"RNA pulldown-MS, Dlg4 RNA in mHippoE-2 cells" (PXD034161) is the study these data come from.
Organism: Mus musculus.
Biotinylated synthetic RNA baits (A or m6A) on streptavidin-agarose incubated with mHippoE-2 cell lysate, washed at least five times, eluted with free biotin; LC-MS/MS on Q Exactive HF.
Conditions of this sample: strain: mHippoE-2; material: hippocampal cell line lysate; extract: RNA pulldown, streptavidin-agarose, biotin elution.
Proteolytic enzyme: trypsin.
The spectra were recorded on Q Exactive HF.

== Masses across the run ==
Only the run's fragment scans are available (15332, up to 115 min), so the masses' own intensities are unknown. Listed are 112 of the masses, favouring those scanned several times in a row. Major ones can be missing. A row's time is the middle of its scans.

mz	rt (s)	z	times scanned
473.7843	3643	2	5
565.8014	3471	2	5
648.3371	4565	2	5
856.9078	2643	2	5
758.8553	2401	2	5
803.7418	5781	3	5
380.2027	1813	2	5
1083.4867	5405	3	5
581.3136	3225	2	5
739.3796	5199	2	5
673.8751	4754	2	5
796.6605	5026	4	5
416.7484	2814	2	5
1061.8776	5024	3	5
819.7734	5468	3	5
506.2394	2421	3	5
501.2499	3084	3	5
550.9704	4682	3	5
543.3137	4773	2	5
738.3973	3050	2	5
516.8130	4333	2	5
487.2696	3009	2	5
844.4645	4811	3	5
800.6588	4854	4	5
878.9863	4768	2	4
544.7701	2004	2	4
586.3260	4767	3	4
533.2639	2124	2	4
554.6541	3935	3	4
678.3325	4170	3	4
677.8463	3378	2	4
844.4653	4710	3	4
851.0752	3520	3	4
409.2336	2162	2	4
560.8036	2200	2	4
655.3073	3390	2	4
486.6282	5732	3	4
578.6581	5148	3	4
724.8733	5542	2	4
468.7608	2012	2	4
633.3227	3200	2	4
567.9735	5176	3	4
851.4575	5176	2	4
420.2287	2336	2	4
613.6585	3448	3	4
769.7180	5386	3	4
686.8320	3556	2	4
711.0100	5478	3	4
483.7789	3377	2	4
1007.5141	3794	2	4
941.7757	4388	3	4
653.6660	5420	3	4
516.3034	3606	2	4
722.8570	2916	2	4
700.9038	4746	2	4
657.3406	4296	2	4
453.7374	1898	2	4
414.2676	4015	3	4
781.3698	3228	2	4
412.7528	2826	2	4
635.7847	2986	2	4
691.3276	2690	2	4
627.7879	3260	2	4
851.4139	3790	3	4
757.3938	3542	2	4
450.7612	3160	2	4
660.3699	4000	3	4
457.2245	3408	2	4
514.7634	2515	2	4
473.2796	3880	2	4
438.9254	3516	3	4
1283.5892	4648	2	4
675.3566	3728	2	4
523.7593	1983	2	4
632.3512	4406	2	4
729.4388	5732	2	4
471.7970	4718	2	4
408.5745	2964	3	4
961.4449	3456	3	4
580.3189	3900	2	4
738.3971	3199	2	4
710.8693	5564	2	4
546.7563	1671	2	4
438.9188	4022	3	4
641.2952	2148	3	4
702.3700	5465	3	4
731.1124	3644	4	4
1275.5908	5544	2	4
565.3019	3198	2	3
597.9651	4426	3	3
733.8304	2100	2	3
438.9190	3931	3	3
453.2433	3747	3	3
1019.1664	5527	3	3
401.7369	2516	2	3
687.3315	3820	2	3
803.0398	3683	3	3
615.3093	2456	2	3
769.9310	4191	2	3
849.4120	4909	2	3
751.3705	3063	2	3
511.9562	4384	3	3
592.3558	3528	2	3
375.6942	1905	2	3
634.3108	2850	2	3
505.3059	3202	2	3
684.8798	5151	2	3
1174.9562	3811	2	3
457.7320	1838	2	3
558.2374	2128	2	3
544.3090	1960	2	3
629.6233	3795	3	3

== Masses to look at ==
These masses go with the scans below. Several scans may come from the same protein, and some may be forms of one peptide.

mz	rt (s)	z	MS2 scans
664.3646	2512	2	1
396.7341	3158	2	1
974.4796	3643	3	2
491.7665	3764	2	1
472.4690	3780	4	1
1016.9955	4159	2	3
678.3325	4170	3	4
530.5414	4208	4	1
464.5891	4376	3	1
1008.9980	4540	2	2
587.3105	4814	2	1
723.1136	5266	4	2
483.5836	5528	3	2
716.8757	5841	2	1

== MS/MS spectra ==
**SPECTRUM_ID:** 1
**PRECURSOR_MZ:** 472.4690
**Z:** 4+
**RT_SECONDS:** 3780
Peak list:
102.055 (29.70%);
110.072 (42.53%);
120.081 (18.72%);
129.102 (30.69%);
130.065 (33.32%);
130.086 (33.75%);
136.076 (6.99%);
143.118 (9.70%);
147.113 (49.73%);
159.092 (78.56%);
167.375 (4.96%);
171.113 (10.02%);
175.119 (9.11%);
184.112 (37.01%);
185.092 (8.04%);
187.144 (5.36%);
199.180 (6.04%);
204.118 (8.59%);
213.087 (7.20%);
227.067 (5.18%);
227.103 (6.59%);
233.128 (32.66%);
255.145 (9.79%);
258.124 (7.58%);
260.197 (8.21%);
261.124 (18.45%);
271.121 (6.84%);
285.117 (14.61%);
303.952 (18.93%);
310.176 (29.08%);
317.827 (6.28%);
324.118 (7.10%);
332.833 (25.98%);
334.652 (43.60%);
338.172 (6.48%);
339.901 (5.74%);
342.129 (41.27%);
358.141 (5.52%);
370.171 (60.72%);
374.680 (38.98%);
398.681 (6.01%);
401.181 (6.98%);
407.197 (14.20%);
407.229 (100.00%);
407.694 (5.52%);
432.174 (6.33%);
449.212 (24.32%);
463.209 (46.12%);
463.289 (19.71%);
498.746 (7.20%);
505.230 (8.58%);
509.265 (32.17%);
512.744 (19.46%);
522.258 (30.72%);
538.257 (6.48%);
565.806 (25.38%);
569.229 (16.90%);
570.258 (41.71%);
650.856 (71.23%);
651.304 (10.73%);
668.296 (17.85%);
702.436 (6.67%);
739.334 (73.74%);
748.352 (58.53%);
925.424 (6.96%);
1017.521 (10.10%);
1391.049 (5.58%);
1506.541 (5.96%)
Possible sequences: {"HM(+15.99)FHVAWVDPEDPYK": "99%"}
What each peak is:
y1	147.11
y2	310.18
y3	407.23
y3(2+)	204.12
y4	522.26
y5	651.30
y6	748.35
y6(2+)	374.68
b3	432.17
b4	569.23
b4(2+)	285.12
b5	668.30
b5(2+)	334.65
b6	739.33
b6(2+)	370.17
b7(2+)	463.21
b8(2+)	512.74
b9(2+)	570.26
y1-H2O	129.10
y1-NH3	130.09
y4-NH3	505.23
VA-CO internal	143.12
VA internal	171.11
DP-CO internal	185.09
DP internal	213.09
PE internal	227.10
PY-CO internal	233.13
AW internal	258.12
PY internal	261.12
DPE-H2O internal	324.12
DPE internal	342.13
WVD internal	401.18
imm. E	102.06
imm. H	110.07
imm. F	120.08
imm. Y	136.08
imm. W	159.09

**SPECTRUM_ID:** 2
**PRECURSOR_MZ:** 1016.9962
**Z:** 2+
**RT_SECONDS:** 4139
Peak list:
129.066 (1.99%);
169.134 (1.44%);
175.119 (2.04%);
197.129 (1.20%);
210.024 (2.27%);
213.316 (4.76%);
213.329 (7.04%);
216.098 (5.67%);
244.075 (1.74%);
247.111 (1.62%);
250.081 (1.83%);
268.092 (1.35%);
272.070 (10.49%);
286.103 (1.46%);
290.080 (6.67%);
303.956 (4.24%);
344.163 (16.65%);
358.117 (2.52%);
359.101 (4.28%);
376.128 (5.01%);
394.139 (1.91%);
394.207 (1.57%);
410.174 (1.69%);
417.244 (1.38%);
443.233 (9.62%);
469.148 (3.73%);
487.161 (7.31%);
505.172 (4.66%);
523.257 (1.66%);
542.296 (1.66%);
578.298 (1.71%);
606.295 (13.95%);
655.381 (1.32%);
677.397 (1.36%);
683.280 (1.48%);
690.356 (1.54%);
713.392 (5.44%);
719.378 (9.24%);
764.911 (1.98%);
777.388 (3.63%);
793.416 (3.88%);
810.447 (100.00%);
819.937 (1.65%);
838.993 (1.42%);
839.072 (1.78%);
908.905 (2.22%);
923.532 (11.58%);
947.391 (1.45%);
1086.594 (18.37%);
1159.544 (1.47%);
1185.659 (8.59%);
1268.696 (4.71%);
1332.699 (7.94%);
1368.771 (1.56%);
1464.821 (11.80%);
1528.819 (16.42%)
Possible sequences: {"EC(+57.02)SQPVM(+15.99)VYIPPQAELR": "99%"}
What each peak is:
y1	175.12
y3	417.24
y6	713.39
y7	810.45
y8	923.53
y9	1086.59
y10	1185.66
y11	1332.70
y13	1528.82
y13(2+)	764.91
b2	290.08
b4	505.17
b8	947.39
y7-NH3	793.42
y11-CH4SO	1268.70
y13-CH4SO	1464.82
y14-H2O(2+)	819.94
b2-H2O	272.07
b3-H2O	359.10
b4-H2O	487.16
b6-H2O	683.28
b10-CH4SO	1159.54
PV-CO internal	169.13
PV internal	197.13
SQ internal	216.10
VM(+15.99) internal	247.11
PVM(+15.99) internal	344.16
C(+57.02)SQ-H2O internal	358.12
C(+57.02)SQ internal	376.13
PPQA internal	394.21
M(+15.99)VY internal	410.17
PVM(+15.99)V internal	443.23
M(+15.99)VYI internal	523.26
PVM(+15.99)VY internal	606.30
PVM(+15.99)VYI internal	719.38

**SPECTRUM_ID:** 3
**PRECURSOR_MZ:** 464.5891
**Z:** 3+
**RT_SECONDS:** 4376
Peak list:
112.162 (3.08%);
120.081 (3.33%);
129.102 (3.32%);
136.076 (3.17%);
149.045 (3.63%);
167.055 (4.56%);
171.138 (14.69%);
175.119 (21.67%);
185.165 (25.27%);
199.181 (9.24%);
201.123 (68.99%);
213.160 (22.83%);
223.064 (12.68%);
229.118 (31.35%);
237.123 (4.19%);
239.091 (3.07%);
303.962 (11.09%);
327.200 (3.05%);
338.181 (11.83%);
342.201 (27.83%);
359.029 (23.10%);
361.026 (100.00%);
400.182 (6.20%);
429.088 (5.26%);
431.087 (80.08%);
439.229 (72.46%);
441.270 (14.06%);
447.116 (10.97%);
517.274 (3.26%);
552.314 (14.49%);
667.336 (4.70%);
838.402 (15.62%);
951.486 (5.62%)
Possible sequences: {"DIIVIGNDITYR": "99%"}
What each peak is:
y1	175.12
y2	338.18
y3	439.23
y4	552.31
y5	667.34
y7	838.40
y8	951.49
b2	229.12
b3	342.20
b4	441.27
y9-NH3(2+)	517.27
a2	201.12
IV-CO internal	185.17
IV internal	213.16
IGND internal	400.18
imm. Y	136.08

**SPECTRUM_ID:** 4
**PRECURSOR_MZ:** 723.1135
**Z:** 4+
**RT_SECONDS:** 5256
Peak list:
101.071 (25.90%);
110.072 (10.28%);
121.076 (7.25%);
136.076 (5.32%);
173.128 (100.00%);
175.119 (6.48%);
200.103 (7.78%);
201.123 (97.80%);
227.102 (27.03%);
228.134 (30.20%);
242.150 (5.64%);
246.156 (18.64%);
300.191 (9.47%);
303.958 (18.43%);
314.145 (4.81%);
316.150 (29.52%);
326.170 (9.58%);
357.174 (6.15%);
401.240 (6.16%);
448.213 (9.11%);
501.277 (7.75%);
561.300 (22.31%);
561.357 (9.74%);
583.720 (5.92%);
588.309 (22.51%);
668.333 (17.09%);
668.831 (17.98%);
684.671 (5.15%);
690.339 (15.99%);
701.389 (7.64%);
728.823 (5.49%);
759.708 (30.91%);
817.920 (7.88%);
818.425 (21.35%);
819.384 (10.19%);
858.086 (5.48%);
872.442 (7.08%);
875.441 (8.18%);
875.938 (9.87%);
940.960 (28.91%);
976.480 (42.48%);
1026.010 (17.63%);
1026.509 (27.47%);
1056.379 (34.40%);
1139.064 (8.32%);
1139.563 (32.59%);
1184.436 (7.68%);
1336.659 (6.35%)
Possible sequences: {"SLVQANPEVAMDSIVHMTQHISPTQR": "99%"}
What each peak is:
y1	175.12
y4	501.28
y5	588.31
y6	701.39
y11(2+)	668.33
y14(2+)	817.92
y15(2+)	875.44
y16(2+)	940.96
y17(2+)	976.48
y18(2+)	1026.01
y20(2+)	1139.06
y20(3+)	759.71
b2	201.12
b3	300.19
y24-NH3(2+)	1336.66
a2	173.13
QA internal	200.10
PE internal	227.10
VQ internal	228.13
QAN internal	314.15
DSI internal	316.15
PEV internal	326.17
imm. Q	101.07
imm. H	110.07
y11(2+) iso1	668.83
y15(2+) iso1	875.94
y18(2+) iso1	1026.51

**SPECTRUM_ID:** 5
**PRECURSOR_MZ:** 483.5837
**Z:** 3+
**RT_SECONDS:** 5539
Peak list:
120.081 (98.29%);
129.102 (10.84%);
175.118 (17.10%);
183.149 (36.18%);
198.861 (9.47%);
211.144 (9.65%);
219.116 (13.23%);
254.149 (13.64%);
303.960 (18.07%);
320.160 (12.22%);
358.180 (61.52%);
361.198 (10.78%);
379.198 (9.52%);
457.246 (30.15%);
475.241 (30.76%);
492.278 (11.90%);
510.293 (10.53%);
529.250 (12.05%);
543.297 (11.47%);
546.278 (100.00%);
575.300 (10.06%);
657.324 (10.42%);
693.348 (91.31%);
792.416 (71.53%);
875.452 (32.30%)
Possible sequences: {"EGLPLM(+15.99)VFANWR": "99%"}
What each peak is:
y1	175.12
y2	361.20
y3	475.24
y4	546.28
y5	693.35
y6	792.42
y9(2+)	575.30
b5	510.29
b6	657.32
y4-NH3	529.25
y7-CH4SO	875.45
y9-CH4SO(2+)	543.30
b4-H2O	379.20
b5-H2O	492.28
LP-CO internal	183.15
LP internal	211.14
PLM(+15.99) internal	358.18
PLM(+15.99)V internal	457.25
imm. F	120.08

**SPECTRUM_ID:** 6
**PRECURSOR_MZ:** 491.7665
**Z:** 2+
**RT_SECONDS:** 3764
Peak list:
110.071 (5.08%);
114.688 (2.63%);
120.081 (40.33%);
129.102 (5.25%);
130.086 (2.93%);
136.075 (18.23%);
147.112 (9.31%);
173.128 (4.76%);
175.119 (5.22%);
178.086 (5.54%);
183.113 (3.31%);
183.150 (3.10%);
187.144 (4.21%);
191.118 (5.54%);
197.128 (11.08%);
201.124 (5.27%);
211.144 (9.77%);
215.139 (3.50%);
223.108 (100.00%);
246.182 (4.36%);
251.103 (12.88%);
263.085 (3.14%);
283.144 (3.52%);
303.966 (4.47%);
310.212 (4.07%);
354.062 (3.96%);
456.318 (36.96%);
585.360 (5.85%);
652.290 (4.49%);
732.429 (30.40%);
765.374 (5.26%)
Possible sequences: {"SYFEPLVK": "99%"}
What each peak is:
y1	147.11
y2	246.18
y4	456.32
y5	585.36
y6	732.43
b2	251.10
y1-H2O	129.10
y1-NH3	130.09
a2	223.11
PL-CO internal	183.15
PL internal	211.14
PLV internal	310.21
imm. F	120.08
imm. Y	136.08

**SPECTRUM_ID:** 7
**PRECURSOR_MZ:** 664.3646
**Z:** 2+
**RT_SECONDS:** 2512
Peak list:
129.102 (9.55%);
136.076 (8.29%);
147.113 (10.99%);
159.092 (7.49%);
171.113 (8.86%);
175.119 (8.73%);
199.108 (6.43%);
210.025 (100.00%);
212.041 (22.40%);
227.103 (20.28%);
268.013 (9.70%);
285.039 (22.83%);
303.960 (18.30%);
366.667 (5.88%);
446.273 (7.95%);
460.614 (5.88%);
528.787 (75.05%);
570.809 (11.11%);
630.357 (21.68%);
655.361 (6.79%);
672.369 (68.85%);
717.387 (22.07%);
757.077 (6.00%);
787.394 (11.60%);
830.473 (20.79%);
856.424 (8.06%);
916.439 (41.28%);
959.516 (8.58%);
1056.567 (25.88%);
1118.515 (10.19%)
Possible sequences: {"LGTPELSPTERK": "99%"}
What each peak is:
y1	147.11
y5	630.36
y6	717.39
y7	830.47
y8	959.52
y9	1056.57
y9(2+)	528.79
b2	171.11
y1-H2O	129.10
prec-H2O(2+)	655.36

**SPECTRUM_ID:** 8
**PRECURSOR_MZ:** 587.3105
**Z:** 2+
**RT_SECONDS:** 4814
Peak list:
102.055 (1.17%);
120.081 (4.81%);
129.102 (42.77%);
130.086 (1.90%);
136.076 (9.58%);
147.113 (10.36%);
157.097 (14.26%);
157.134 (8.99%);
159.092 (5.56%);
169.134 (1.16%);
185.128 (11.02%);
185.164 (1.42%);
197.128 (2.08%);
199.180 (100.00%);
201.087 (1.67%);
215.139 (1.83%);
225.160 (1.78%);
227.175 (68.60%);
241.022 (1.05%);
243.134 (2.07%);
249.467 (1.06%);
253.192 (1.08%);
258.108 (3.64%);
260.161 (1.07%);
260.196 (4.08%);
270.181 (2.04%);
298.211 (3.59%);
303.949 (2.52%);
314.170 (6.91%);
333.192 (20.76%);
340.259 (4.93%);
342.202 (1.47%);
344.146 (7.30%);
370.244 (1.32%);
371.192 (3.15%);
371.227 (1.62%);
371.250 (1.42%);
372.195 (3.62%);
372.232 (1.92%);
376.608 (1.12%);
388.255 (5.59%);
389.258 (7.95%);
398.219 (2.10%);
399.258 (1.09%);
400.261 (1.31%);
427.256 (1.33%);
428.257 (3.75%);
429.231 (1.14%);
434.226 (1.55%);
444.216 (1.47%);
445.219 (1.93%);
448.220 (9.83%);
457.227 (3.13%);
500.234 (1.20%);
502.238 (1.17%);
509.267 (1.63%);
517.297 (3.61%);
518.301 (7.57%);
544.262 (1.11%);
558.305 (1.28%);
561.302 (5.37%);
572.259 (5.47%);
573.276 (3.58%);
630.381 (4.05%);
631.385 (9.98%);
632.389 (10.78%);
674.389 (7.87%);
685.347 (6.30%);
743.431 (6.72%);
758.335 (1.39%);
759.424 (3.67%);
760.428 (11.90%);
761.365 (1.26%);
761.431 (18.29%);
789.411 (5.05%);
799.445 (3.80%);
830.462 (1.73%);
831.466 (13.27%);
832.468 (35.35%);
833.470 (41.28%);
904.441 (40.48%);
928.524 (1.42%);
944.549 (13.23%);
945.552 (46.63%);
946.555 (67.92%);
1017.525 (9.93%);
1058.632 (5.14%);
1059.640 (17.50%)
Possible sequences: {"GVIN(+0.98)DILDWK": "99%"}
What each peak is:
y1	147.11
y2	333.19
y3	448.22
y4	561.30
y5	674.39
y6	789.41
y7	904.44
y8	1017.53
y8(2+)	509.27
b2	157.10
b3	270.18
b5	500.23
y1-NH3	130.09
a2	129.10
DIL internal	342.20
IN(+0.98)D internal	344.15
IN(+0.98)DI internal	457.23
imm. W	159.09

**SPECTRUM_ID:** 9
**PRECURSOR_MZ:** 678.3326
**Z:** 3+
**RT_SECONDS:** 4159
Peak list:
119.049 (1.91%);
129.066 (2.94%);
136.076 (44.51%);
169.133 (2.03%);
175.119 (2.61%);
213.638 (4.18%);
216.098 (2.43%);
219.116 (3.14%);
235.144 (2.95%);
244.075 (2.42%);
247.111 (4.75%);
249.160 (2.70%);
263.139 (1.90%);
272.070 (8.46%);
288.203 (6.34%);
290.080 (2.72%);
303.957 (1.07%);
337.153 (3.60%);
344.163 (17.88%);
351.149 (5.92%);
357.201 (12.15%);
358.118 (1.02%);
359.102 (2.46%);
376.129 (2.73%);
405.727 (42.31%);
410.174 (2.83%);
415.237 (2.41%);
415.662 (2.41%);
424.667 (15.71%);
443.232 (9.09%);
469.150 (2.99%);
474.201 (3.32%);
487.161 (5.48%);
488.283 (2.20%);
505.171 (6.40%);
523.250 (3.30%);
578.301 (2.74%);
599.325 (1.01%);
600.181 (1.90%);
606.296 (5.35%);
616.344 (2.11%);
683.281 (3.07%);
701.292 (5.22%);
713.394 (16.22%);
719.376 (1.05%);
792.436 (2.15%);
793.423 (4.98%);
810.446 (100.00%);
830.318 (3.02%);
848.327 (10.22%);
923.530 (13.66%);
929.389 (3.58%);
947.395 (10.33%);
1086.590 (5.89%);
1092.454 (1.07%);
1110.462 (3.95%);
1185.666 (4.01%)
The same neutral mass as scan 2, in a different charge state and at about the same time. The peaks in common include scan 2's b4, b8, y1, y6, y7, y8, y9 and y10.
Possible sequences: {"EC(+57.02)SQPVM(+15.99)VYIPPQAELR": "99%"}
What each peak is:
y1	175.12
y2	288.20
y4	488.28
y5	616.34
y6	713.39
y6(2+)	357.20
y7	810.45
y7(2+)	405.73
y8	923.53
y9	1086.59
y10	1185.67
b2	290.08
b4	505.17
b6	701.29
b7	848.33
b8	947.40
b9	1110.46
y7-H2O	792.44
y7-NH3	793.42
b2-H2O	272.07
b3-H2O	359.10
b4-H2O	487.16
b6-H2O	683.28
b7-H2O	830.32
b8-H2O	929.39
b9-H2O	1092.45
SQ internal	216.10
VM(+15.99)-CO internal	219.12
VY-CO internal	235.14
VM(+15.99) internal	247.11
VY internal	263.14
PVM(+15.99) internal	344.16
C(+57.02)SQ-H2O internal	358.12
C(+57.02)SQ internal	376.13
M(+15.99)VY internal	410.17
PVM(+15.99)V internal	443.23
PPQAE internal	523.25
PVM(+15.99)VY internal	606.30
PVM(+15.99)VYI internal	719.38
imm. Y	136.08

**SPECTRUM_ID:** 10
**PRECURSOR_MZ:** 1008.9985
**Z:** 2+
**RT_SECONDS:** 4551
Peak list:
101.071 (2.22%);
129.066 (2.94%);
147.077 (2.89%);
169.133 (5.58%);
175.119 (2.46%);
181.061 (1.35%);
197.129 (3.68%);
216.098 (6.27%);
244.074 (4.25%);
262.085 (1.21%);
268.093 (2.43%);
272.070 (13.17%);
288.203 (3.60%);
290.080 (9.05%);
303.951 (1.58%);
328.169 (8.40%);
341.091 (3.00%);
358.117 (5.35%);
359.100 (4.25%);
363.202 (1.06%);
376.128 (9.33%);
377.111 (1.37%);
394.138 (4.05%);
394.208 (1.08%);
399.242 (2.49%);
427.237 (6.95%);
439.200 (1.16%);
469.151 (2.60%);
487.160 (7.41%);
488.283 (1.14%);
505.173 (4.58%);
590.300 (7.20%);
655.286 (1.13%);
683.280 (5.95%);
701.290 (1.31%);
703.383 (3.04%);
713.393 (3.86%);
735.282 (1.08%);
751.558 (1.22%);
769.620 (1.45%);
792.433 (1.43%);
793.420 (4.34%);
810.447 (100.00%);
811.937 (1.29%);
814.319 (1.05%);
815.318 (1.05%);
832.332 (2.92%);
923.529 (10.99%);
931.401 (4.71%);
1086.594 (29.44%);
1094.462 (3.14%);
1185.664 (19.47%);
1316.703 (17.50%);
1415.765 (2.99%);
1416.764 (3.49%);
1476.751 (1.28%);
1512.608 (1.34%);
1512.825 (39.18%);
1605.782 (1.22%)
Relative to scan 9, the neutral mass is about 15.99 Da lighter. Shared peaks include scan 9's y1, y2, y4, y6, y7, y8, y9 and y10. Shifted by that mass: that scan's b7 to 832.33, b8 to 931.40, b9 to 1094.46.
Possible sequences: {"EC(+57.02)SQPVMVYIPPQAELR": "99%"}
What each peak is:
y1	175.12
y2	288.20
y4	488.28
y6	713.39
y7	810.45
y8	923.53
y9	1086.59
y10	1185.66
y11	1316.70
y12	1415.77
y13	1512.83
b2	290.08
b3	377.11
b4	505.17
b6	701.29
b7	832.33
b8	931.40
b9	1094.46
y7-H2O	792.43
y7-NH3	793.42
y14-H2O(2+)	811.94
b2-H2O	272.07
b3-H2O	359.10
b4-H2O	487.16
b6-H2O	683.28
b7-H2O	814.32
a2	262.09
PV-CO internal	169.13
PV internal	197.13
SQ internal	216.10
PVM internal	328.17
C(+57.02)SQ-H2O internal	358.12
C(+57.02)SQ internal	376.13
PPQA internal	394.21
PVMV internal	427.24
PVMVY internal	590.30
PVMVYI internal	703.38
imm. Q	101.07
b7-H2O iso1	815.32
y12 iso1	1416.76

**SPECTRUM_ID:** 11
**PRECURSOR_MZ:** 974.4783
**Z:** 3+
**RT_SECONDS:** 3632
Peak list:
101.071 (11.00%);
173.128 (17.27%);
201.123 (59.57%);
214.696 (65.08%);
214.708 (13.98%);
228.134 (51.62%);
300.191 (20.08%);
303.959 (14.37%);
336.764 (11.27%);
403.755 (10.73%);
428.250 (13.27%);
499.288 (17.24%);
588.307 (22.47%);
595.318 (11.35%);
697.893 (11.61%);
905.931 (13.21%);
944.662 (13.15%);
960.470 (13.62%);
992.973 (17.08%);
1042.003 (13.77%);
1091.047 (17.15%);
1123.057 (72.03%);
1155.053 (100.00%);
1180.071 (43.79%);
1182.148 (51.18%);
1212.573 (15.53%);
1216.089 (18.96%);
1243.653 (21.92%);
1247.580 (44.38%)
Relative to scan 4, the neutral mass is about 31.99 Da heavier. The peaks in common include scan 4's b2, b3 and y5. Moved by the same mass, divided by the ion's charge: that scan's y18(2+) to 1042.00, y20(2+) to 1155.05.
Possible sequences: {"SLVQANPEVAM(+15.99)DSIVHM(+15.99)TQHISPTQR": "90%"}
What each peak is:
y5	588.31
y18(2+)	1042.00
y20(2+)	1155.05
b2	201.12
b3	300.19
b4	428.25
b5	499.29
y20-CH4SO(2+)	1123.06
b6-H2O	595.32
a2	173.13
imm. Q	101.07

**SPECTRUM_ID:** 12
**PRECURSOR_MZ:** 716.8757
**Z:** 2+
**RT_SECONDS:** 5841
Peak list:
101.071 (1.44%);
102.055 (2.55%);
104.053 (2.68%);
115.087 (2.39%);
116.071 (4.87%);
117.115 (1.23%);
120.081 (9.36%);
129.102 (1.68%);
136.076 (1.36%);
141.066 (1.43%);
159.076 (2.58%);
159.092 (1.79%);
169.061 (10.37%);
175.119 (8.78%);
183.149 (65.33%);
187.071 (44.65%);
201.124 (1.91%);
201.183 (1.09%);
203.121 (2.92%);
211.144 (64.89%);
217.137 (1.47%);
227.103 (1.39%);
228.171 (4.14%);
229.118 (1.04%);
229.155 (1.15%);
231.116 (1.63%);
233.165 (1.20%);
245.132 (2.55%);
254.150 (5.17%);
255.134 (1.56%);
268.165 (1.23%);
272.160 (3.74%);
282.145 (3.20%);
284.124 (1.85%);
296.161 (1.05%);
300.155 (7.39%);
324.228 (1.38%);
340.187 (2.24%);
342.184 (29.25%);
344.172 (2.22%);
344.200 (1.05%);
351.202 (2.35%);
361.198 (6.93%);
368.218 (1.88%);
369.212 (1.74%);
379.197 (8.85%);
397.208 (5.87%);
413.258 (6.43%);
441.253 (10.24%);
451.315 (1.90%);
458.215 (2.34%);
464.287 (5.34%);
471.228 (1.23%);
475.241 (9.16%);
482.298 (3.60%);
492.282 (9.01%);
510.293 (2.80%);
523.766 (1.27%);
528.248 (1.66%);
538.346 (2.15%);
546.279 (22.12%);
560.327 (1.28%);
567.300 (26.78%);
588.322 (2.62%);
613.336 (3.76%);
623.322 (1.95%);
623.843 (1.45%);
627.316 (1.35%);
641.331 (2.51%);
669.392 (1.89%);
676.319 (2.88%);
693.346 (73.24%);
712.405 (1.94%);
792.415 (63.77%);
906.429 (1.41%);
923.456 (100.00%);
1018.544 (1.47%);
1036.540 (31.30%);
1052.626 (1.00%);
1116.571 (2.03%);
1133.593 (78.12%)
Relative to scan 5, the neutral mass is about 15.99 Da lighter. Recurring here: scan 5's b5, y1, y2, y3, y4, y5 and y6. Moved by the same mass, divided by the ion's charge: scan 5's b6 to 641.33, y9(2+) to 567.30.
Possible sequences: {"EGLPLMVFANWR": "99%"}
What each peak is:
y1	175.12
y2	361.20
y3	475.24
y4	546.28
y5	693.35
y6	792.42
y7	923.46
y8	1036.54
y9	1133.59
y9(2+)	567.30
y10(2+)	623.84
b2	187.07
b3	300.16
b4	397.21
b5	510.29
b6	641.33
y2-NH3	344.17
y3-NH3	458.22
y5-NH3	676.32
y7-NH3	906.43
y9-NH3	1116.57
b2-H2O	169.06
b3-H2O	282.15
b4-H2O	379.20
b5-H2O	492.28
b6-H2O	623.32
a1	102.06
a2	159.08
a3	272.16
a4	369.21
a5	482.30
a6	613.34
LP-CO internal	183.15
MV-CO internal	203.12
LP internal	211.14
LM-CO internal	217.14
MV internal	231.12
LM internal	245.13
GLP internal	268.17
LPL internal	324.23
PLM internal	342.18
LMV internal	344.20
PLMV internal	441.25
PLMVF internal	588.32
imm. M	104.05
imm. F	120.08
imm. W	159.09

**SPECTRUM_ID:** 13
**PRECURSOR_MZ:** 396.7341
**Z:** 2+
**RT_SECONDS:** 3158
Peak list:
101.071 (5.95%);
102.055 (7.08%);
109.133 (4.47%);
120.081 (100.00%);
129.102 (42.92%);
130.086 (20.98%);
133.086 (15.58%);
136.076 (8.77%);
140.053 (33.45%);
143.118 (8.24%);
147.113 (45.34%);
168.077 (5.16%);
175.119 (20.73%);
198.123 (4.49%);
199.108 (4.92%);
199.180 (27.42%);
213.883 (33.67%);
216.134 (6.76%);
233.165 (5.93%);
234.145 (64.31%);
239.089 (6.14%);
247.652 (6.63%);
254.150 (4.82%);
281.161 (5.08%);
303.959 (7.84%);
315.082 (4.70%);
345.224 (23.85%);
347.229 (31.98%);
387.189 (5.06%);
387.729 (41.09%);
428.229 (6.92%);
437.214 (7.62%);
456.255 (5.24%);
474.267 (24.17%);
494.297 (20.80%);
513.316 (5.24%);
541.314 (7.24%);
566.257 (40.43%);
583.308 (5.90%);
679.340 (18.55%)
Possible sequences: no peptide assigned

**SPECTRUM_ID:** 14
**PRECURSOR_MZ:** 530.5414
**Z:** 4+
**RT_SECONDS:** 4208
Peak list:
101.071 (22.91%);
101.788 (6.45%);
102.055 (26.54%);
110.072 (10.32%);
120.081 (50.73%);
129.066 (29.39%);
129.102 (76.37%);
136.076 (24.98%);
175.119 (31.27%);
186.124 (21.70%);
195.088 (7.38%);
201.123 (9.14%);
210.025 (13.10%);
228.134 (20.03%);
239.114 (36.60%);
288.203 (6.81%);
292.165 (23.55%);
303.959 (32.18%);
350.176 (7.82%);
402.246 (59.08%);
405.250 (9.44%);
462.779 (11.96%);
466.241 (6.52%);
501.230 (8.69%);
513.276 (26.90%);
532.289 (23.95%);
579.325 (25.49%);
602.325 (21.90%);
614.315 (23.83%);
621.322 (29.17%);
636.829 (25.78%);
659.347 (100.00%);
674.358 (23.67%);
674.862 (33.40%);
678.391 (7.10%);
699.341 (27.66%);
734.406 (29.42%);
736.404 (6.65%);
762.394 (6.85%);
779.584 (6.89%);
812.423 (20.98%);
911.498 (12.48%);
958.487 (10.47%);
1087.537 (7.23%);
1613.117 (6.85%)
Possible sequences: {"YKITDIIGKEEGLGAENLR": "99%"}
What each peak is:
y1	175.12
y2	288.20
y3	402.25
y5	602.33
y6	659.35
y9	958.49
y10	1087.54
y12(2+)	636.83
b2	292.17
b3	405.25
b5	621.32
b6	734.41
b12(2+)	674.36
y4-H2O	513.28
y8-NH3	812.42
GA-CO internal	101.07
GA internal	129.07
GK internal	186.12
NL internal	228.13
imm. E	102.06
imm. Y	136.08
b12(2+) iso1	674.86

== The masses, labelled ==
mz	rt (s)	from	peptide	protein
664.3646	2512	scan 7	LGTPELSPTERK	Acaca
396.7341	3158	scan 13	unlabelled	-
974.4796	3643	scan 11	SLVQANPEVAM(+15.99)DSIVHM(+15.99)TQHISPTQR	Acaca
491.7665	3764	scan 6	SYFEPLVK	Mcm10
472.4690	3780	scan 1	HM(+15.99)FHVAWVDPEDPYK	Acaca
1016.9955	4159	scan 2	EC(+57.02)SQPVM(+15.99)VYIPPQAELR	Acaca
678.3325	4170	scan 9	EC(+57.02)SQPVM(+15.99)VYIPPQAELR	Acaca
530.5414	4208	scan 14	YKITDIIGKEEGLGAENLR	Acaca
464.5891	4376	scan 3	DIIVIGNDITYR	Acaca
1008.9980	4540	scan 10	EC(+57.02)SQPVMVYIPPQAELR	Acaca
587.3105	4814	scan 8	GVIN(+0.98)DILDWK	Acaca
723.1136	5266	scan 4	SLVQANPEVAMDSIVHMTQHISPTQR	Acaca
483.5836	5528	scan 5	EGLPLM(+15.99)VFANWR	Acaca
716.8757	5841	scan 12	EGLPLMVFANWR	Acaca

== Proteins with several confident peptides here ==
- Scans 1, 2, 3, 4, 5, 7, 8, 9, 10, 11, 12 and 14: 8 peptides of Acetyl-CoA carboxylase 1 (Acaca, Q5SWU9). These scans cover residues 1675-1686, 1731-1745, 1779-1797, 2035-2046, 2072-2088, 2150-2161, 2199-2208 and 2305-2330 of its 2345 residues.